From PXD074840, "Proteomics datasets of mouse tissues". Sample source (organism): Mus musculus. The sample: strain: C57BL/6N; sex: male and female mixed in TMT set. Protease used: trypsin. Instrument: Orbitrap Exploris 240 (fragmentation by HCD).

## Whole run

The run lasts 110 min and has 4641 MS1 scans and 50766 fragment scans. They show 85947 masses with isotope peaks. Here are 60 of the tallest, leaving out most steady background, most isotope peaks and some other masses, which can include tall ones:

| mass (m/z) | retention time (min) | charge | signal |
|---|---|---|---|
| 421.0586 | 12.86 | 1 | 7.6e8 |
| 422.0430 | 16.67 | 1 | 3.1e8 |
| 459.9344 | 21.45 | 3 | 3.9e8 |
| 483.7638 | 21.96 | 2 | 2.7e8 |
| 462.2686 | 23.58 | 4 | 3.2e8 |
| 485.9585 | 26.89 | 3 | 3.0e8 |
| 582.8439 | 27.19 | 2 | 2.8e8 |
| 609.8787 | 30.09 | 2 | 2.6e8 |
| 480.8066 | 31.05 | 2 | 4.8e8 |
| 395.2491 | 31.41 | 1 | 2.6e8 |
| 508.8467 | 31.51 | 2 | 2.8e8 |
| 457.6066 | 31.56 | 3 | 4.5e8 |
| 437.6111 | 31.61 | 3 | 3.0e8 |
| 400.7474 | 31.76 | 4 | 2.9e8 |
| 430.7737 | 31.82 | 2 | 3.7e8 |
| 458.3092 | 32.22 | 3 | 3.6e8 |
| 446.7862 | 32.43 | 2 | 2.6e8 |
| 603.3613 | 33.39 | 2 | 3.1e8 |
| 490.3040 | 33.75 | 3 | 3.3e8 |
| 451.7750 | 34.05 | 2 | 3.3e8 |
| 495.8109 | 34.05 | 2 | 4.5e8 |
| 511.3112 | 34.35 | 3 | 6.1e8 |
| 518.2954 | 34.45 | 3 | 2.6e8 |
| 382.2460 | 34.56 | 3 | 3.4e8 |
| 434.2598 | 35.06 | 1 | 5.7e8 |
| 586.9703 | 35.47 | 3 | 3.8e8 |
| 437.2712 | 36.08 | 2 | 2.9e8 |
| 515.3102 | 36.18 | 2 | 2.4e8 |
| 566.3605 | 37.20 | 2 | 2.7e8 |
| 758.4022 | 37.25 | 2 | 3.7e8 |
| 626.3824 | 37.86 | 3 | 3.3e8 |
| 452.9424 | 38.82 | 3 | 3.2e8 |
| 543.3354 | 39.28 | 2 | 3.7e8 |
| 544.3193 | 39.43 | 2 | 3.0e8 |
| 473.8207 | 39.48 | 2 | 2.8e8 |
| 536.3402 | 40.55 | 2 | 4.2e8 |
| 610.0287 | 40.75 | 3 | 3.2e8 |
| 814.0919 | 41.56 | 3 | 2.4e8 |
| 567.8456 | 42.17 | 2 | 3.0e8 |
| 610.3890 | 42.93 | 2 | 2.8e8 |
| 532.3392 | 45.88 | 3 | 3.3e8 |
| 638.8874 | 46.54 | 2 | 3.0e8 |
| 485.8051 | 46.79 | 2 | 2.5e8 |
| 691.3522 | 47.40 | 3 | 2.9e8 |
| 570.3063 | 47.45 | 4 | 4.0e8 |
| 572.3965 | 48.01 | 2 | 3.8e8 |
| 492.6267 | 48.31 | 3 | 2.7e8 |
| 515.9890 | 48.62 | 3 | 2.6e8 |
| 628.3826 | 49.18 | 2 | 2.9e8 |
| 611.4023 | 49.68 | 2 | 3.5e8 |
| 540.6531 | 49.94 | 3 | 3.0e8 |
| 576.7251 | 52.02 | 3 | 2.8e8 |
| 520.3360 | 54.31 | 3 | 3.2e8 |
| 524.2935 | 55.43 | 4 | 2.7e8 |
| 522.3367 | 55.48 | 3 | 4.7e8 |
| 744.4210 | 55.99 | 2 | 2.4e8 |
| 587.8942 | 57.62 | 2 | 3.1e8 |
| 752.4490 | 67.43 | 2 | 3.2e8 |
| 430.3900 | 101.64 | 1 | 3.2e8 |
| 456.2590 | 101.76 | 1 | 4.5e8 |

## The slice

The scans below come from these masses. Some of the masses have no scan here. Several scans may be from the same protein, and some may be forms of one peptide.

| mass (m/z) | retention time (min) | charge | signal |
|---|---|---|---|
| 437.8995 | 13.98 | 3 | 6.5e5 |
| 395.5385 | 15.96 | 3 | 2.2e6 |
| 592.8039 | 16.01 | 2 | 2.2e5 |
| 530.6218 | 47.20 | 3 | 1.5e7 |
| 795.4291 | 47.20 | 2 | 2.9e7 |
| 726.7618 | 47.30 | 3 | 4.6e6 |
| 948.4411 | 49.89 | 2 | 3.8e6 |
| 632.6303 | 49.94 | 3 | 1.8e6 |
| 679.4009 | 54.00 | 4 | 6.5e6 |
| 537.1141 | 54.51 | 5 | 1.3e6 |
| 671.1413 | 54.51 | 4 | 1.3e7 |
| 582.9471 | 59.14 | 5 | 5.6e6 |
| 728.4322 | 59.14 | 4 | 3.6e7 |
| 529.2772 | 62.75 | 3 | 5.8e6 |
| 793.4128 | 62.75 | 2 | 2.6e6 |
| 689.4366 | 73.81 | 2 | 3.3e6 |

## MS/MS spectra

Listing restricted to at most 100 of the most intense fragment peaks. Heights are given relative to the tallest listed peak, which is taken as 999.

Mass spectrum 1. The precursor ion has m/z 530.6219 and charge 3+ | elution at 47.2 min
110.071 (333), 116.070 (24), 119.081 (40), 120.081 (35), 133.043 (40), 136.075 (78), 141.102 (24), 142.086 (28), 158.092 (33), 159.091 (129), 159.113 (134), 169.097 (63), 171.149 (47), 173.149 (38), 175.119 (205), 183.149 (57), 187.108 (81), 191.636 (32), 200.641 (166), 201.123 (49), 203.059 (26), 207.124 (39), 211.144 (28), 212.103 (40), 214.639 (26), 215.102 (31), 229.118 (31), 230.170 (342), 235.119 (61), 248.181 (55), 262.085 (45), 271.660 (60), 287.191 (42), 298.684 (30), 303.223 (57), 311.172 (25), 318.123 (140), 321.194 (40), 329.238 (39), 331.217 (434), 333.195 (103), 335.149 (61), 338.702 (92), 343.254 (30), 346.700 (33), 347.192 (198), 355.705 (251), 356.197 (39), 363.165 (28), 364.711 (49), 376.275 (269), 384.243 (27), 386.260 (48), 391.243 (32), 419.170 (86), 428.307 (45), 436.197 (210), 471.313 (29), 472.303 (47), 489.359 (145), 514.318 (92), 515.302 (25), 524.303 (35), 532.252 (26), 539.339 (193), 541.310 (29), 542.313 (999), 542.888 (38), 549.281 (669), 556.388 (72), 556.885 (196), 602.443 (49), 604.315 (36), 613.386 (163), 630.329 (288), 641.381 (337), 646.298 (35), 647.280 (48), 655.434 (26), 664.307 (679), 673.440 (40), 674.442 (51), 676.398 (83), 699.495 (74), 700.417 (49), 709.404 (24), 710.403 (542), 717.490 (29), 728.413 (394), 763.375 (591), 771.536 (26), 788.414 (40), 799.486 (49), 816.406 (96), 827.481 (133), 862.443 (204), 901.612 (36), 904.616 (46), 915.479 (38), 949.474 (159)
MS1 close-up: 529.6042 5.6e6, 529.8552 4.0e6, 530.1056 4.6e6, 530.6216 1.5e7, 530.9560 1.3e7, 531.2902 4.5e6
Rank 1: [+229.1629]-TPNVSVVDLTC[+57.0215]R
Confidence in the match: firm
Not ruled out: none found
Peak labels: imm. C(cam) = 133.043, y1-NH3 = 158.092, internal VS-CO = 159.113, internal VS-H2O = 169.097, y1 = 175.119, internal VS = 187.108, internal DL-CO = 201.123, internal PN = 212.103, internal VD = 215.102, internal DL = 229.118, tag ion = 230.170, internal TC[+57.0215] = 262.085, a1 = 303.223, internal PNV = 311.172, y2-NH3 = 318.123, b1 = 331.217, y2 = 335.149, y3-NH3 = 419.170, y3 = 436.197, a3 = 514.318, b3-H2O = 524.303, y4-NH3 = 532.252, b3 = 542.313, y4 = 549.281, a4 = 613.386, y11(2+) = 630.329, b4 = 641.381, y5-H2O = 646.298, y5-NH3 = 647.280, y5 = 664.307, a5 = 700.417, b5-H2O = 710.403, b5 = 728.413, y6 = 763.375, a6 = 799.486, b6 = 827.481, y7 = 862.443, y8 = 949.474

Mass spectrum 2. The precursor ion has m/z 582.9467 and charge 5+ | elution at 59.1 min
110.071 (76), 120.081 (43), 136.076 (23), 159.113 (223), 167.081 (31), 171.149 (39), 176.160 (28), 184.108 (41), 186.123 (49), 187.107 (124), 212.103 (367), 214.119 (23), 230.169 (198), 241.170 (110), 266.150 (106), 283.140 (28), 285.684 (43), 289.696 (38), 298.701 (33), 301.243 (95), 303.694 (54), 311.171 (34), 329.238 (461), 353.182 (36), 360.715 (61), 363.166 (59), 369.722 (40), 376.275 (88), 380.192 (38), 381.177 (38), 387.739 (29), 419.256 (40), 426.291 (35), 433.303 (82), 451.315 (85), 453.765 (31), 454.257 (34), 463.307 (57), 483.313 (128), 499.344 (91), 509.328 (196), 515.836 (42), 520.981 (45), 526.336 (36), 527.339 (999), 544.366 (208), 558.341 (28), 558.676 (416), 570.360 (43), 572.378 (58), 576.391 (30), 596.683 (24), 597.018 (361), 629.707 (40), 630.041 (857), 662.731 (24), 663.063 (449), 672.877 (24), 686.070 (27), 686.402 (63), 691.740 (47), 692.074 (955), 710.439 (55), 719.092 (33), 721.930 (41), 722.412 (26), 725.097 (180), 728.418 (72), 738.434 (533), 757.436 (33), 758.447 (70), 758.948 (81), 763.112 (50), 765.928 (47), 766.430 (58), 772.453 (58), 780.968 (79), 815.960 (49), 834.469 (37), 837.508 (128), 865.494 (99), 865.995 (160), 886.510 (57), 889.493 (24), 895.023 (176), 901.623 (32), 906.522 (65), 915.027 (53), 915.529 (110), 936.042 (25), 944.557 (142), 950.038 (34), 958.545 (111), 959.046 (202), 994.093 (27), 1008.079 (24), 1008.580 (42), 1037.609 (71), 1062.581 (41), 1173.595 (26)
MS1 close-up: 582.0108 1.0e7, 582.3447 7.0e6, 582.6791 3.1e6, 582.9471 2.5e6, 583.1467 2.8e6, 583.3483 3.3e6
Rank 1: [+229.1629]-VPTPNVSVVDLTC[+57.0215]RLEK[+229.1629]PAK[+229.1629]
Confidence in the match: firm
Not ruled out: none found
Peak labels: internal VS-CO = 159.113, internal PN-CO = 184.108, internal NV-CO = 186.123, internal VS = 187.107, internal PN = 212.103, internal NV = 214.119, tag ion = 230.169, a1 = 301.243, internal PNV = 311.171, b1 = 329.238, y1 = 376.275, b2 = 426.291, y4(2+) = 451.315, a3 = 499.344, b3-H2O = 509.328, y5(2+) = 515.836, y9(3+) = 520.981, b3 = 527.339, y3 = 544.366, y10(3+) = 558.676, y6(2+) = 572.378, y11(3+) = 597.018, y12(3+) = 630.041, y13(3+) = 663.063, y14(3+) = 692.074, a5 = 710.439, y8-NH3(2+) = 721.930, y15(3+) = 725.097, b5 = 738.434, y16(3+) = 763.112, y9-NH3(2+) = 772.453, y9(2+) = 780.968, b6 = 837.508, y11-NH3(2+) = 886.510, y11(2+) = 895.023, y4 = 901.623, b7-H2O = 906.522, y12-NH3(2+) = 936.042, y12(2+) = 944.557, y13(2+) = 994.093, y14(2+) = 1037.609

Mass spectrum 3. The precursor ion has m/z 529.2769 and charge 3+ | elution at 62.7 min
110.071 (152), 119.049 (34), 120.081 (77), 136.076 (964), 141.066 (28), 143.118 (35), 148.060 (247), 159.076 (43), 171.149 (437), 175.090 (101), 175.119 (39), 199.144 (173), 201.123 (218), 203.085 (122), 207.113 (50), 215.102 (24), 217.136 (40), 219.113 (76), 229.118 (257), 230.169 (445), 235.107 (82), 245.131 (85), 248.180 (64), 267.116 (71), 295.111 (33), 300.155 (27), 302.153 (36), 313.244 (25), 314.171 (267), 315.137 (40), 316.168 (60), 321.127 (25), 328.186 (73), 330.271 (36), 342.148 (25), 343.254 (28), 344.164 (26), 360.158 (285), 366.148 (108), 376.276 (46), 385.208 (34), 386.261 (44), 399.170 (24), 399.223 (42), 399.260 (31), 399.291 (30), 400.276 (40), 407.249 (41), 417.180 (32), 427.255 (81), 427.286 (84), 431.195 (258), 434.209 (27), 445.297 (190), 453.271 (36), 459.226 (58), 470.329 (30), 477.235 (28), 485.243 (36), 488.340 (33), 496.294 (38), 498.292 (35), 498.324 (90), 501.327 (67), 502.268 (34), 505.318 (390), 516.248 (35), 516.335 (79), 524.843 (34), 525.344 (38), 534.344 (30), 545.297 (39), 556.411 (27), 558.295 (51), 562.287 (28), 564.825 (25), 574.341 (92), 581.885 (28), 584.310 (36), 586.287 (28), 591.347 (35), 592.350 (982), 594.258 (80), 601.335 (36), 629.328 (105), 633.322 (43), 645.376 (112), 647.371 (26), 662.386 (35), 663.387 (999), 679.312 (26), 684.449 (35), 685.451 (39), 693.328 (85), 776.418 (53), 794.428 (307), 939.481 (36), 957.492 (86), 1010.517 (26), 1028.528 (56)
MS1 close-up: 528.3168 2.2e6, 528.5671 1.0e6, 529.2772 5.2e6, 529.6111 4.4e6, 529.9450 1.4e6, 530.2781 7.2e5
Rank 1: VVDLMAYMASK[+229.1629]E
Confidence in the match: firm
Not ruled out: none found
Peak labels: imm. Y = 136.076, internal AS-H2O = 141.066, y1 = 148.060, internal AS = 159.076, a2 = 171.149, internal MA-CO = 175.090, b2 = 199.144, internal DL-CO = 201.123, internal MA = 203.085, internal AY-CO = 207.113, internal VD = 215.102, internal LM-CO = 217.136, internal DL = 229.118, tag ion = 230.169, internal AY = 235.107, internal LM = 245.131, internal YM-CO = 267.116, internal YM = 295.111, b3 = 314.171, internal LMA = 316.168, internal VDL = 328.186, internal DLM = 360.158, internal MAY = 366.148, a4 = 399.260, b4 = 427.255, internal SK[+229.1629]-H2O = 427.286, internal DLMA = 431.195, internal SK[+229.1629] = 445.297, internal VDLM = 459.226, internal ASK[+229.1629]-H2O = 498.324, y2 = 505.318, internal ASK[+229.1629] = 516.335, b5 = 558.295, y3-H2O = 574.341, y3 = 592.350, a6 = 601.335, b6 = 629.328, y4-H2O = 645.376, internal MASK[+229.1629] = 647.371, y4 = 663.387, y5-H2O = 776.418, y5 = 794.428, y6-H2O = 939.481, y6 = 957.492, y7-H2O = 1010.517, y7 = 1028.528

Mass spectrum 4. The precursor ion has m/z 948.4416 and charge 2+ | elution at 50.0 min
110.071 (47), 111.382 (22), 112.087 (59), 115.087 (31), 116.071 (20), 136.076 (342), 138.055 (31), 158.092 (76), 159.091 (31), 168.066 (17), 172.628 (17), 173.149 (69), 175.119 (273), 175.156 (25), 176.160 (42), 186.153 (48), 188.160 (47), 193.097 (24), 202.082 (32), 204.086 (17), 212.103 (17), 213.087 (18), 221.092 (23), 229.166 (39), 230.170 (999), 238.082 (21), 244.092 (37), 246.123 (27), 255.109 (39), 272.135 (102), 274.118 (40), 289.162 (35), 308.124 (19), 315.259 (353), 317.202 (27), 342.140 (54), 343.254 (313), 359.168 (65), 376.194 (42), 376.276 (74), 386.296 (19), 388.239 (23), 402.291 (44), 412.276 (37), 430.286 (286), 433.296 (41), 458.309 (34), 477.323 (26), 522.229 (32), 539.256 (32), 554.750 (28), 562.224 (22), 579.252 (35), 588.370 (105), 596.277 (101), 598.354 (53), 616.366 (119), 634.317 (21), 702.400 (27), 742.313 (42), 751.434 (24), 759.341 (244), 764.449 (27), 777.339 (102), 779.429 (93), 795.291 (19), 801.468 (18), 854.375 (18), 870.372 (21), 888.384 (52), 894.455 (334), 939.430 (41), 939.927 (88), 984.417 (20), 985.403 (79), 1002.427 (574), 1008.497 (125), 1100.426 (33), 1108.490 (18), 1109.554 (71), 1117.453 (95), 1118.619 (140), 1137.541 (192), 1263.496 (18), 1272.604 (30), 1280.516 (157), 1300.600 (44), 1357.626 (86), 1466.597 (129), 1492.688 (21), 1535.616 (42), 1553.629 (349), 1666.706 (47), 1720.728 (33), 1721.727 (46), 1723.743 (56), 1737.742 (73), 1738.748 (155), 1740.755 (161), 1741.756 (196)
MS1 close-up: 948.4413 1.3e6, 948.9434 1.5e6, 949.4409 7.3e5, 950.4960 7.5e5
Rank 1: [+229.1629]-ISWYDNEYGYSNR
Confidence in the match: firm
Not ruled out: none found
Peak labels: imm. R-NH3 = 112.087, imm. Y = 136.076, y1-NH3 = 158.092, imm. W = 159.091, y1 = 175.119, internal YG-CO = 193.097, internal SN = 202.082, internal YG = 221.092, tag ion = 230.170, internal NE = 244.092, internal SW-CO = 246.123, y2-NH3 = 272.135, internal SW = 274.118, y2 = 289.162, internal GYS = 308.124, a1 = 315.259, b1 = 343.254, y3-NH3 = 359.168, y3 = 376.194, a2 = 402.291, b2-H2O = 412.276, b2 = 430.286, y4-NH3 = 522.229, y4 = 539.256, y5-NH3 = 579.252, a3 = 588.370, y5 = 596.277, b3-H2O = 598.354, b3 = 616.366, y6-NH3 = 742.313, a4 = 751.434, y6 = 759.341, b4 = 779.429, y7-H2O = 870.372, y7 = 888.384, b5 = 894.455, p-H2O(2+) = 939.430, p-NH3(2+) = 939.927, y8-H2O = 984.417, y8-NH3 = 985.403, y8 = 1002.427, b6 = 1008.497, y9-NH3 = 1100.426, y9 = 1117.453, b7 = 1137.541, y10-NH3 = 1263.496, a8 = 1272.604, y10 = 1280.516, b8 = 1300.600, b9 = 1357.626, y11 = 1466.597, y12-H2O = 1535.616, y12 = 1553.629

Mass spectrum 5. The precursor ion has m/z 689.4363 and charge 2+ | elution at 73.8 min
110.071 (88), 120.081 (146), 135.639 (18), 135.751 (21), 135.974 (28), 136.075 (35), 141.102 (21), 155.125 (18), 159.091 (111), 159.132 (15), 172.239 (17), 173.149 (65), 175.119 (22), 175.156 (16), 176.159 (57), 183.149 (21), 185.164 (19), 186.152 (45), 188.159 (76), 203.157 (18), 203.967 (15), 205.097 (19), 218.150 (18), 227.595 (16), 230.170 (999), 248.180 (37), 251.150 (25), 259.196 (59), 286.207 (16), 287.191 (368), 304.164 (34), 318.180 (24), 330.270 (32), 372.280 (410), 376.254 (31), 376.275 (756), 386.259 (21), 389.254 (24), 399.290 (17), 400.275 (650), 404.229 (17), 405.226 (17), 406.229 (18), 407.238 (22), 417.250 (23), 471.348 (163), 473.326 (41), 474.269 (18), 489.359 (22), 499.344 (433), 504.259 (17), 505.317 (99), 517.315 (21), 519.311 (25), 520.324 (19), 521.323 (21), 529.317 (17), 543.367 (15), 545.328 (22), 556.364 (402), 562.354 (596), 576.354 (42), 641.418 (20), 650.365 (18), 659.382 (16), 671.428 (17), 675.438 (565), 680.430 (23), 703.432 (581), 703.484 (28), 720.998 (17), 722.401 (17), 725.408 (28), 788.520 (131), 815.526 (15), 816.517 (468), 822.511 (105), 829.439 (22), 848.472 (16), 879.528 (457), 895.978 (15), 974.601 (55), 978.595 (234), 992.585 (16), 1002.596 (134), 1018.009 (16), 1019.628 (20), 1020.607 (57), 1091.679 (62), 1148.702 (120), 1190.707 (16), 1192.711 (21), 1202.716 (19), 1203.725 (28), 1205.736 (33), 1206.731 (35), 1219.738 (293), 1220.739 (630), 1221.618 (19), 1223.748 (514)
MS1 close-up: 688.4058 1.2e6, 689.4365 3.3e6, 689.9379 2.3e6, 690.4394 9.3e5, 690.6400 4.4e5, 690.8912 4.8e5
Rank 1: [+229.1629]-GLVGFLWK[+229.1629]
Confidence in the match: firm
Not ruled out: none found
Peak labels: imm. F = 120.081, imm. W = 159.091, internal GF = 205.097, tag ion = 230.170, a1 = 259.196, b1 = 287.191, internal VGF = 304.164, internal GFL = 318.180, a2 = 372.280, y1 = 376.275, b2 = 400.275, internal LVGF = 417.250, a3 = 471.348, b3 = 499.344, internal GFLW = 504.259, y2-NH3 = 545.328, b4 = 556.364, y2 = 562.354, y3 = 675.438, p-H2O(2+) = 680.430, b5 = 703.432, a6 = 788.520, b6 = 816.517, y4 = 822.511, y5 = 879.528, a7 = 974.601, y6 = 978.595, b7 = 1002.596, y7 = 1091.679

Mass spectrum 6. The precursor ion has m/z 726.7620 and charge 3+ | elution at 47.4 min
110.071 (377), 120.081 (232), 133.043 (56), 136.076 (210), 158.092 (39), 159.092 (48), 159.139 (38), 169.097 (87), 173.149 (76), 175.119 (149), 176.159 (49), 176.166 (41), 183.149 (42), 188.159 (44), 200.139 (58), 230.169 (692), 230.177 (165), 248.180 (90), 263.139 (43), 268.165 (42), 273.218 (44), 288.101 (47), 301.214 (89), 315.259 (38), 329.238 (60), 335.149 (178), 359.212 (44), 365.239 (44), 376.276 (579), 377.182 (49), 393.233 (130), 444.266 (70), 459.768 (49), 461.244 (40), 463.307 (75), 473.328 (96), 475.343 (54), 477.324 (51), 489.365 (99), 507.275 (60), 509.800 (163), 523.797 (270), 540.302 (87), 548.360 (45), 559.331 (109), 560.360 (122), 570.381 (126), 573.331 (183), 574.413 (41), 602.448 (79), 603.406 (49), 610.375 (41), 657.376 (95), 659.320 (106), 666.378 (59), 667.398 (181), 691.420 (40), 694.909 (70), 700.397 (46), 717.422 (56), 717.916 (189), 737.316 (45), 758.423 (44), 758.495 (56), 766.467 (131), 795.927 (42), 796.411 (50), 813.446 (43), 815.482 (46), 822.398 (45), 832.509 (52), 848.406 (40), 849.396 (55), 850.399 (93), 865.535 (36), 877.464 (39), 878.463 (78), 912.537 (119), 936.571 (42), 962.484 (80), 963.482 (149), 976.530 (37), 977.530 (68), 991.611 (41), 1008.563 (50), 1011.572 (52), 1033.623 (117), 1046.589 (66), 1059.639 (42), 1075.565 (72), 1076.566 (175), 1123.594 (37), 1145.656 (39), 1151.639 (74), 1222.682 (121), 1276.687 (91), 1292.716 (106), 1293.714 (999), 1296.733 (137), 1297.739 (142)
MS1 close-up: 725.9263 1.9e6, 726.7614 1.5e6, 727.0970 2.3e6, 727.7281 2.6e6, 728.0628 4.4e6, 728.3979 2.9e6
Rank 1: [+229.1629]-K[+229.1629]DESQVPAVVGFSK[+229.1629]
Confidence in the match: firm
Not ruled out: none found
Peak labels: imm. F = 120.081, tag ion = 230.169, internal VPA = 268.165, y1 = 376.276, b4(2+) = 459.768, y2 = 463.307, b5(2+) = 523.797, b6(2+) = 573.331, y3 = 610.375, b8(2+) = 657.376, y4 = 667.398, y5 = 766.467, y6 = 865.535, y7 = 936.571, y8 = 1033.623, b5 = 1046.589, b6 = 1145.656

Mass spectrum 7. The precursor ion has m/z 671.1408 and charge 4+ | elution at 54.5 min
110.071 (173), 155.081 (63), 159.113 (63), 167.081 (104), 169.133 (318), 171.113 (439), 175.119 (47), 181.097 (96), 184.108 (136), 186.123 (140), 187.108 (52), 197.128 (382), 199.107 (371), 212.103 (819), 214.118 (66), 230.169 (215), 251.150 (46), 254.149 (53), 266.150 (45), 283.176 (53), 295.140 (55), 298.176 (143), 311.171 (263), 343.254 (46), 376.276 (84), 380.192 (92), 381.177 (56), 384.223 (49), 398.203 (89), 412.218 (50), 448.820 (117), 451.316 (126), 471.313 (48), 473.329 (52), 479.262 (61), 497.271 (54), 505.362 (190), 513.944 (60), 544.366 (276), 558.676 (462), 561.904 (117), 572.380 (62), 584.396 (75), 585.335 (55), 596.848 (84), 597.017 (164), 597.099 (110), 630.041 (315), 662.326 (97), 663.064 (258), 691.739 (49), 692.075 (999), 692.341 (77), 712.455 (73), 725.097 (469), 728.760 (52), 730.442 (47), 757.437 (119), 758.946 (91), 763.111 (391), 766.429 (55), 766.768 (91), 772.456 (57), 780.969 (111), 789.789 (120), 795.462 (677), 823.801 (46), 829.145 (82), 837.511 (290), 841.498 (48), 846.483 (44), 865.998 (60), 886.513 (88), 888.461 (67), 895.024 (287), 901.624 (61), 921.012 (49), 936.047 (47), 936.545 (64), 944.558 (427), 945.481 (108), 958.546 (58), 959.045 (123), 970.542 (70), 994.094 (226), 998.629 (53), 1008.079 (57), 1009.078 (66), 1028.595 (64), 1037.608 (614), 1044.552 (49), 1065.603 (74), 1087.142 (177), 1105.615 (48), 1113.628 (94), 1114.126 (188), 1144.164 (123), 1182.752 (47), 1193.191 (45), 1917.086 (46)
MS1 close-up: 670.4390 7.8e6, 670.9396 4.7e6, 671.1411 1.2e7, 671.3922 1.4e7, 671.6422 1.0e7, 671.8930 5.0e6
Relative to scan 2, the neutral mass is about 229.16 Da lighter. The peaks in common include that scan's y12(2+), y12(3+), y13(2+), y13(3+), y14(2+), y14(3+), y15(3+) and y16(3+). Moved by the same mass: that scan's b2 to 197.128, b3 to 298.176.
Rank 1: VPTPNVSVVDLTC[+57.0215]RLEK[+229.1629]PAK[+229.1629]
Confidence in the match: firm
Not ruled out: none found
Peak labels: internal VS-CO = 159.113, a2 = 169.133, internal PT-CO = 171.113, internal PT-H2O = 181.097, internal PN-CO = 184.108, internal NV-CO = 186.123, internal VS = 187.108, b2 = 197.128, internal PT = 199.107, internal PN = 212.103, internal NV = 214.118, tag ion = 230.169, b3 = 298.176, internal PNV = 311.171, y1 = 376.276, internal PNVS = 398.203, internal TPNV = 412.218, y4(2+) = 451.316, internal PNVSV = 497.271, y3 = 544.366, y10(3+) = 558.676, y6(2+) = 572.380, y17(4+) = 596.848, y11(3+) = 597.017, y17(4+) isotope = 597.099, y12(3+) = 630.041, y13(3+) = 663.064, y14(3+) = 692.075, y15(3+) = 725.097, y8(2+) = 730.442, y16(3+) = 763.111, y9-NH3(2+) = 772.456, y9(2+) = 780.969, y17(3+) = 795.462, y18(3+) = 829.145, y10(2+) = 837.511, y11-NH3(2+) = 886.513, y11(2+) = 895.024, y4 = 901.624, y12-NH3(2+) = 936.047, y12-NH3(2+) isotope = 936.545, y12(2+) = 944.558, y13(2+) = 994.094, y14-H2O(2+) = 1028.595, y14(2+) = 1037.608, y15(2+) = 1087.142, y16(2+) = 1144.164

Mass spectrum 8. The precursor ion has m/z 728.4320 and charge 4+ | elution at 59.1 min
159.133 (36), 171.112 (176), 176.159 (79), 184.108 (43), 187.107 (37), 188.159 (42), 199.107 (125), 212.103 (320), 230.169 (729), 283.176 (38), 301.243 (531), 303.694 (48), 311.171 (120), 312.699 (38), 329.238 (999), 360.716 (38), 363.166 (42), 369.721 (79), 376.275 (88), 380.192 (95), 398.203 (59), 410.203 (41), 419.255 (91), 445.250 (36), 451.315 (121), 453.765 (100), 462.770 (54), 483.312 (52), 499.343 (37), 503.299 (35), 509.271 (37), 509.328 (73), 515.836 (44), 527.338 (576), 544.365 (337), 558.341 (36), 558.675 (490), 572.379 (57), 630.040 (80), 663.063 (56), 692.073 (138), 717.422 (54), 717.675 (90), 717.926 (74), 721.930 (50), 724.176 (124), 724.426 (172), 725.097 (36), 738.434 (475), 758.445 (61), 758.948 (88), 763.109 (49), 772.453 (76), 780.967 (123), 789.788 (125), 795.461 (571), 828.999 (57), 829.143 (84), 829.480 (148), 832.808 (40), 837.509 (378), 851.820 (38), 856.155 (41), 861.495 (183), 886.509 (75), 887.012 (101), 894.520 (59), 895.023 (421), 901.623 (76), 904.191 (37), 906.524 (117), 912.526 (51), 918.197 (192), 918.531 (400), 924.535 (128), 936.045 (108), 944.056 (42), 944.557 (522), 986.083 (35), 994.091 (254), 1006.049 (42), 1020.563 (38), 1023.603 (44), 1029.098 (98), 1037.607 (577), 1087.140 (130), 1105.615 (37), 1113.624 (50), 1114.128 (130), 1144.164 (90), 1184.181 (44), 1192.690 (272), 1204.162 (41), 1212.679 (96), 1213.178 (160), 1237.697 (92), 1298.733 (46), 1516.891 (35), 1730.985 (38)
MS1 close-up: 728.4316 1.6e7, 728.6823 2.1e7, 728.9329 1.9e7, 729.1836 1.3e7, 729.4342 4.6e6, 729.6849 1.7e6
The same neutral mass as scan 2, in a different charge state and at about the same time. Shared peaks include that scan's y12(2+), y12(3+), y13(2+), y13(3+), y14(2+), y14(3+), y15(3+) and y16(3+).
Rank 1: [+229.1629]-VPTPNVSVVDLTC[+57.0215]RLEK[+229.1629]PAK[+229.1629]
Confidence in the match: firm
Not ruled out: none found
Peak labels: internal PT-CO = 171.112, internal PN-CO = 184.108, internal VS = 187.107, internal PT = 199.107, internal PN = 212.103, tag ion = 230.169, a1 = 301.243, internal PNV = 311.171, b1 = 329.238, y1 = 376.275, internal PNVS = 398.203, internal PTPN = 410.203, y4(2+) = 451.315, a3 = 499.343, internal PTPNV = 509.271, b3-H2O = 509.328, y5(2+) = 515.836, b3 = 527.338, y3 = 544.365, y10(3+) = 558.675, y6(2+) = 572.379, y12(3+) = 630.040, y13(3+) = 663.063, y14(3+) = 692.073, y8-NH3(2+) = 721.930, p-NH3(4+) = 724.176, p-NH3(4+) isotope = 724.426, y15(3+) = 725.097, b5 = 738.434, y16(3+) = 763.109, y9-NH3(2+) = 772.453, y9(2+) = 780.967, b17(3+) = 789.788, y17(3+) = 795.461, y10-NH3(2+) = 828.999, y18(3+) = 829.143, y18(3+) isotope = 829.480, b6 = 837.509, y19(3+) = 861.495, y11-NH3(2+) = 886.509, y11-NH3(2+) isotope = 887.012, y11(2+) = 895.023, y4 = 901.623, b7-H2O = 906.524, b7 = 924.535, y12-NH3(2+) = 936.045, y12(2+) = 944.557, y13(2+) = 994.091, b8 = 1023.603, y14-NH3(2+) = 1029.098, y14(2+) = 1037.607, y15(2+) = 1087.140, y16(2+) = 1144.164, b17(2+) = 1184.181, y17(2+) = 1192.690, b10 = 1237.697

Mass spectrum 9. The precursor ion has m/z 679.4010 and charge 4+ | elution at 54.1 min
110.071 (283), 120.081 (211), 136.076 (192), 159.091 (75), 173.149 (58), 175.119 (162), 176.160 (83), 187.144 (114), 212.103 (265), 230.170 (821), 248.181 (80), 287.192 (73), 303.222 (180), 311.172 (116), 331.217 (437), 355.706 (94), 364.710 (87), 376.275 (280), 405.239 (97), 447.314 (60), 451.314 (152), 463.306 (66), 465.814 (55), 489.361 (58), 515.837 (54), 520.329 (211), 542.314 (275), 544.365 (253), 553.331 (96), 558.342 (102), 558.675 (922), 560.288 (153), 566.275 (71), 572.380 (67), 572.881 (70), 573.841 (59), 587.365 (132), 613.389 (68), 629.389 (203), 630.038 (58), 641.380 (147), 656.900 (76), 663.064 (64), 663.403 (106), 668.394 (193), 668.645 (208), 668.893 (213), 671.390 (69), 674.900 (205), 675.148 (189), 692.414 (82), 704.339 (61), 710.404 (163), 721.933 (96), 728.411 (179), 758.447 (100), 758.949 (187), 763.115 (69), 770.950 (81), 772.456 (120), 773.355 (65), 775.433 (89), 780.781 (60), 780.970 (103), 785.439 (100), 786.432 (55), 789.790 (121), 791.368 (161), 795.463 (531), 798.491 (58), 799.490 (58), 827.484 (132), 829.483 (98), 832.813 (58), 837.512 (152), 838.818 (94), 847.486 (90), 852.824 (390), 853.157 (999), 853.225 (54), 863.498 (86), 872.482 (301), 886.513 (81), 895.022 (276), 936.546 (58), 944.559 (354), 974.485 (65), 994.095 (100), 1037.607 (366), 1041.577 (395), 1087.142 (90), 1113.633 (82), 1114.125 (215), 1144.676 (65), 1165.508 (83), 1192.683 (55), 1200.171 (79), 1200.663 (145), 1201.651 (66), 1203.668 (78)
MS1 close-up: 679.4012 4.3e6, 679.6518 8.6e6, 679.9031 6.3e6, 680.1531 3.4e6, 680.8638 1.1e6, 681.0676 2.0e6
Relative to scan 7, the neutral mass is about 33.04 Da heavier. The peaks in common include scan 7's y12(2+), y12(3+), y13(2+), y13(3+), y14(2+), y15(2+), y16(3+) and y17(3+). Shifted by that mass: scan 7's b3 to 331.217 (b1 here).
Rank 1: [+229.1629]-TPNVSVVDLTC[+57.0215]RLEK[+229.1629]PAK[+229.1629]
Confidence in the match: firm
Not ruled out: none found
Peak labels: internal PN = 212.103, tag ion = 230.170, a1 = 303.222, internal PNV = 311.172, b1 = 331.217, y1 = 376.275, y2 = 447.314, y4(2+) = 451.314, y5(2+) = 515.837, b3 = 542.314, y3 = 544.365, y10(3+) = 558.675, y6(2+) = 572.380, y6(2+) isotope = 572.881, a4 = 613.389, y12(3+) = 630.038, b4 = 641.380, y13(3+) = 663.064, y13(3+) isotope = 663.403, p-H2O(4+) = 674.900, p-NH3(4+) = 675.148, b5-H2O = 710.404, y8-NH3(2+) = 721.933, b5 = 728.411, y16(3+) = 763.115, y9-NH3(2+) = 772.456, y9(2+) = 780.970, b12(2+) = 786.432, y17(3+) = 795.463, a6 = 799.490, b6 = 827.484, y10(2+) = 837.512, y11-NH3(2+) = 886.513, y11(2+) = 895.022, y12(2+) = 944.559, y13(2+) = 994.095, y14(2+) = 1037.607, b8 = 1041.577, y15(2+) = 1087.142, y17(2+) = 1192.683

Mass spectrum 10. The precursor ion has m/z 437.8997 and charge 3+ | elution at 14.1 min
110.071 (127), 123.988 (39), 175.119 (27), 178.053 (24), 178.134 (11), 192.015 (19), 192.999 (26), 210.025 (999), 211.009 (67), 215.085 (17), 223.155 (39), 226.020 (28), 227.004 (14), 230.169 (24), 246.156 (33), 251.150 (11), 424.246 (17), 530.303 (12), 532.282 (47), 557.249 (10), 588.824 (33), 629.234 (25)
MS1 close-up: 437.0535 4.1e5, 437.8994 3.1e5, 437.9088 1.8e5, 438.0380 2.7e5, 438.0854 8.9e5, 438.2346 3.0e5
Rank 1: [+229.1629]-AGAPPPSGSADR
Confidence in the match: tentative
Not ruled out: none found
Peak labels: y1 = 175.119, tag ion = 230.169

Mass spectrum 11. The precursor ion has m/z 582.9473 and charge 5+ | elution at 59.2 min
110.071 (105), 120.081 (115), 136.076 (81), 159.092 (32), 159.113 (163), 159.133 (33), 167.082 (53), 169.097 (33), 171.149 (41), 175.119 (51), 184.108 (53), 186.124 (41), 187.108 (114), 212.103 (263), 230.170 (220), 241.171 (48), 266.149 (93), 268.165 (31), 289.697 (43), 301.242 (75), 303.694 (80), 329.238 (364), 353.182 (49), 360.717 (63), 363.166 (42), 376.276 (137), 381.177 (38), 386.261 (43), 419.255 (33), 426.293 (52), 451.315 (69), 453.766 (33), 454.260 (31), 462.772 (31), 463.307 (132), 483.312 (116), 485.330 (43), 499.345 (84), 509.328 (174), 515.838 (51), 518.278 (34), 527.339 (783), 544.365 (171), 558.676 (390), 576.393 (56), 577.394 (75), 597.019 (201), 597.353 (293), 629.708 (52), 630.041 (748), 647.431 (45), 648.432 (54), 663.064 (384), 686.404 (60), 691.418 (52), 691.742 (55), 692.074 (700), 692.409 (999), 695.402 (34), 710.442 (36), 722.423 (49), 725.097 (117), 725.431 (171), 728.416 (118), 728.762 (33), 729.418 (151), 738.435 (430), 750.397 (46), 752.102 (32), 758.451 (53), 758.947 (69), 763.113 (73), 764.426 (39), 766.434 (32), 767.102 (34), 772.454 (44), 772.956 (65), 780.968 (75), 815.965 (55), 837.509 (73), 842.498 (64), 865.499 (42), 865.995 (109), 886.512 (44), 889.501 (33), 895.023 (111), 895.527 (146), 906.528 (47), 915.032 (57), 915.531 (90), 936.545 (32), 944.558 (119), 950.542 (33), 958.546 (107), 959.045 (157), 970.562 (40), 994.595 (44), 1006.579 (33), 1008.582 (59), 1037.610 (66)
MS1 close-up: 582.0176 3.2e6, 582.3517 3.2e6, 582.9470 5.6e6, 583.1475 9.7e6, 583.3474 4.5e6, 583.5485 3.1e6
The same neutral mass as scan 8, in a different charge state and at about the same time. Shared peaks include scan 8's y11(2+), y12(2+), y12(3+), y13(3+), y14(2+), y14(3+), y15(3+) and y16(3+).
Rank 1: [+229.1629]-VPTPNVSVVDLTC[+57.0215]RLEK[+229.1629]PAK[+229.1629]
Confidence in the match: firm
Not ruled out: none found
Peak labels: internal VS-CO = 159.113, internal PA = 169.097, internal PN-CO = 184.108, internal VS = 187.108, internal PN = 212.103, tag ion = 230.170, a1 = 301.242, b1 = 329.238, y1 = 376.276, b2 = 426.293, y4(2+) = 451.315, a3 = 499.345, b3-H2O = 509.328, y5(2+) = 515.838, b3 = 527.339, y3 = 544.365, y10(3+) = 558.676, y11(3+) = 597.019, y11(3+) isotope = 597.353, y12(3+) = 630.041, y13(3+) = 663.064, y14(3+) = 692.074, y14(3+) isotope = 692.409, a5 = 710.442, y15(3+) = 725.097, y15(3+) isotope = 725.431, b5 = 738.435, y16(3+) = 763.113, y9-NH3(2+) = 772.454, y9-NH3(2+) isotope = 772.956, y9(2+) = 780.968, b6 = 837.509, y11-NH3(2+) = 886.512, y11(2+) = 895.023, y11(2+) isotope = 895.527, b7-H2O = 906.528, y12(2+) = 944.558, b8-NH3 = 1006.579, y14(2+) = 1037.610
Probable second peptide in the scan: [+229.1629]-GVVQDLQQAISK[+229.1629] [z=3] - b2 = 386.261, y2 = 463.307, b3 = 485.330, y3 = 576.393, y4 = 647.431, b5 = 728.416

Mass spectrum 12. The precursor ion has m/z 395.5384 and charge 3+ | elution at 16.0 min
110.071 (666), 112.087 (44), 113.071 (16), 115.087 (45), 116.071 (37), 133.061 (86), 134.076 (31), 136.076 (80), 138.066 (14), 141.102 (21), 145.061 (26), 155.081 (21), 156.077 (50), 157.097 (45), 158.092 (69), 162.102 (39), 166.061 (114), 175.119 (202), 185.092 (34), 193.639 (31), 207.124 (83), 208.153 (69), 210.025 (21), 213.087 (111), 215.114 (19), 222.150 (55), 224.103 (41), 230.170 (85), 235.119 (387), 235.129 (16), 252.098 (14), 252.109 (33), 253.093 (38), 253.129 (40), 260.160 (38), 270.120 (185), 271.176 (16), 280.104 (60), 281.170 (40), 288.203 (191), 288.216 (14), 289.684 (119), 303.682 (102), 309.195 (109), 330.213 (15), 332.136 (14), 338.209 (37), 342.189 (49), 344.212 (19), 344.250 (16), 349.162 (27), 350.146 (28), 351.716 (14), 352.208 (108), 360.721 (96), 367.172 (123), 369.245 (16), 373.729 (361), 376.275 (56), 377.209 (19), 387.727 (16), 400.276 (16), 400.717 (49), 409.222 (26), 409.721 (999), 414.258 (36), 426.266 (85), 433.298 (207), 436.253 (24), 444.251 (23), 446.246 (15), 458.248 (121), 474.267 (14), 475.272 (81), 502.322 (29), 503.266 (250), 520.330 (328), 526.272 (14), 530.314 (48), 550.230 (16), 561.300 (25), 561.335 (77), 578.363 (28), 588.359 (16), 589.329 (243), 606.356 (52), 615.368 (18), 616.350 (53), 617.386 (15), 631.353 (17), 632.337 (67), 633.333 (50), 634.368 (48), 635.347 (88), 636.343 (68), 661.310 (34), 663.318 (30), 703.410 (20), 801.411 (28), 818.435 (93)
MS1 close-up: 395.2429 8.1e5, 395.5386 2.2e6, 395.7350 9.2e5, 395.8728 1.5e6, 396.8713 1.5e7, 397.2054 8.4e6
Rank 1: [+229.1629]-RGYPDPHN
Confidence in the match: firm
Not ruled out: none found
Peak labels: imm. H = 110.071, imm. R-NH3 = 112.087, y1 = 133.061, imm. Y = 136.076, internal PD-CO = 185.092, b1(2+) = 193.639, internal PH-CO = 207.124, internal PD = 213.087, b2(2+) = 222.150, tag ion = 230.170, internal PH = 235.119, y2-H2O = 252.109, y2-NH3 = 253.093, y2 = 270.120, b3(2+) = 303.682, y3-H2O = 349.162, y3-NH3 = 350.146, b4(2+) = 352.208, y3 = 367.172, b5-H2O(2+) = 400.717, b5(2+) = 409.721, b2-NH3 = 426.266, b6(2+) = 458.248, a3 = 578.363, b3-NH3 = 589.329, b3 = 606.356, b4 = 703.410, b5-NH3 = 801.411, b5 = 818.435

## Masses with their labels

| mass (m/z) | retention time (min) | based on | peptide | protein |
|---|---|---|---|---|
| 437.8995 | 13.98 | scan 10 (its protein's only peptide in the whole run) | [+229.1629]-AGAPPPSGSADR (uncertain) | Srpk2, if the peptide is right (rests on one peptide) |
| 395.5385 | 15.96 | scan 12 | [+229.1629]-RGYPDPHN | Nid1 |
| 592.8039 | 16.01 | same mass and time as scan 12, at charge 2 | [+229.1629]-RGYPDPHN | Nid1 |
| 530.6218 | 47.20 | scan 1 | [+229.1629]-TPNVSVVDLTC[+57.0215]R | Gapdh (or a close relative) |
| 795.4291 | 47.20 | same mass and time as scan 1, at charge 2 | [+229.1629]-TPNVSVVDLTC[+57.0215]R | Gapdh (or a close relative) |
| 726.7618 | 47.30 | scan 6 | [+229.1629]-K[+229.1629]DESQVPAVVGFSK[+229.1629] | Nid1 |
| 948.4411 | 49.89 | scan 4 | [+229.1629]-ISWYDNEYGYSNR | Gapdh |
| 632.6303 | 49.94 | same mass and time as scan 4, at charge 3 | [+229.1629]-ISWYDNEYGYSNR | Gapdh |
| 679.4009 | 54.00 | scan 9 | [+229.1629]-TPNVSVVDLTC[+57.0215]RLEK[+229.1629]PAK[+229.1629] | Gapdh |
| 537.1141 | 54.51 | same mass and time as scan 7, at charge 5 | VPTPNVSVVDLTC[+57.0215]RLEK[+229.1629]PAK[+229.1629] | Gapdh |
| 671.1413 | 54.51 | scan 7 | VPTPNVSVVDLTC[+57.0215]RLEK[+229.1629]PAK[+229.1629] | Gapdh |
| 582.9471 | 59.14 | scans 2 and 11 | [+229.1629]-VPTPNVSVVDLTC[+57.0215]RLEK[+229.1629]PAK[+229.1629] | Gapdh |
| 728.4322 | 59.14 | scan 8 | [+229.1629]-VPTPNVSVVDLTC[+57.0215]RLEK[+229.1629]PAK[+229.1629] | Gapdh |
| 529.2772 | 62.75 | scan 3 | VVDLMAYMASK[+229.1629]E | Gapdh |
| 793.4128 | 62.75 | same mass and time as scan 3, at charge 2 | VVDLMAYMASK[+229.1629]E | Gapdh |
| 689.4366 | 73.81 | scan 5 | [+229.1629]-GLVGFLWK[+229.1629] | Nid1 |

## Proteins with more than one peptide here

- Scans 1, 2, 3, 4, 7, 8, 9 and 11: 5 peptides of Glyceraldehyde-3-phosphate dehydrogenase (Gapdh, P16858). These scans cover residues 233-252 and 309-333 of its 333 residues. 1 of the peptides could also come from a close relative.
- Scans 5, 6 and 12: 3 peptides of Nidogen-1 (Nid1, P10493). These scans cover residues 210-231 and 318-325 of its 1245 residues.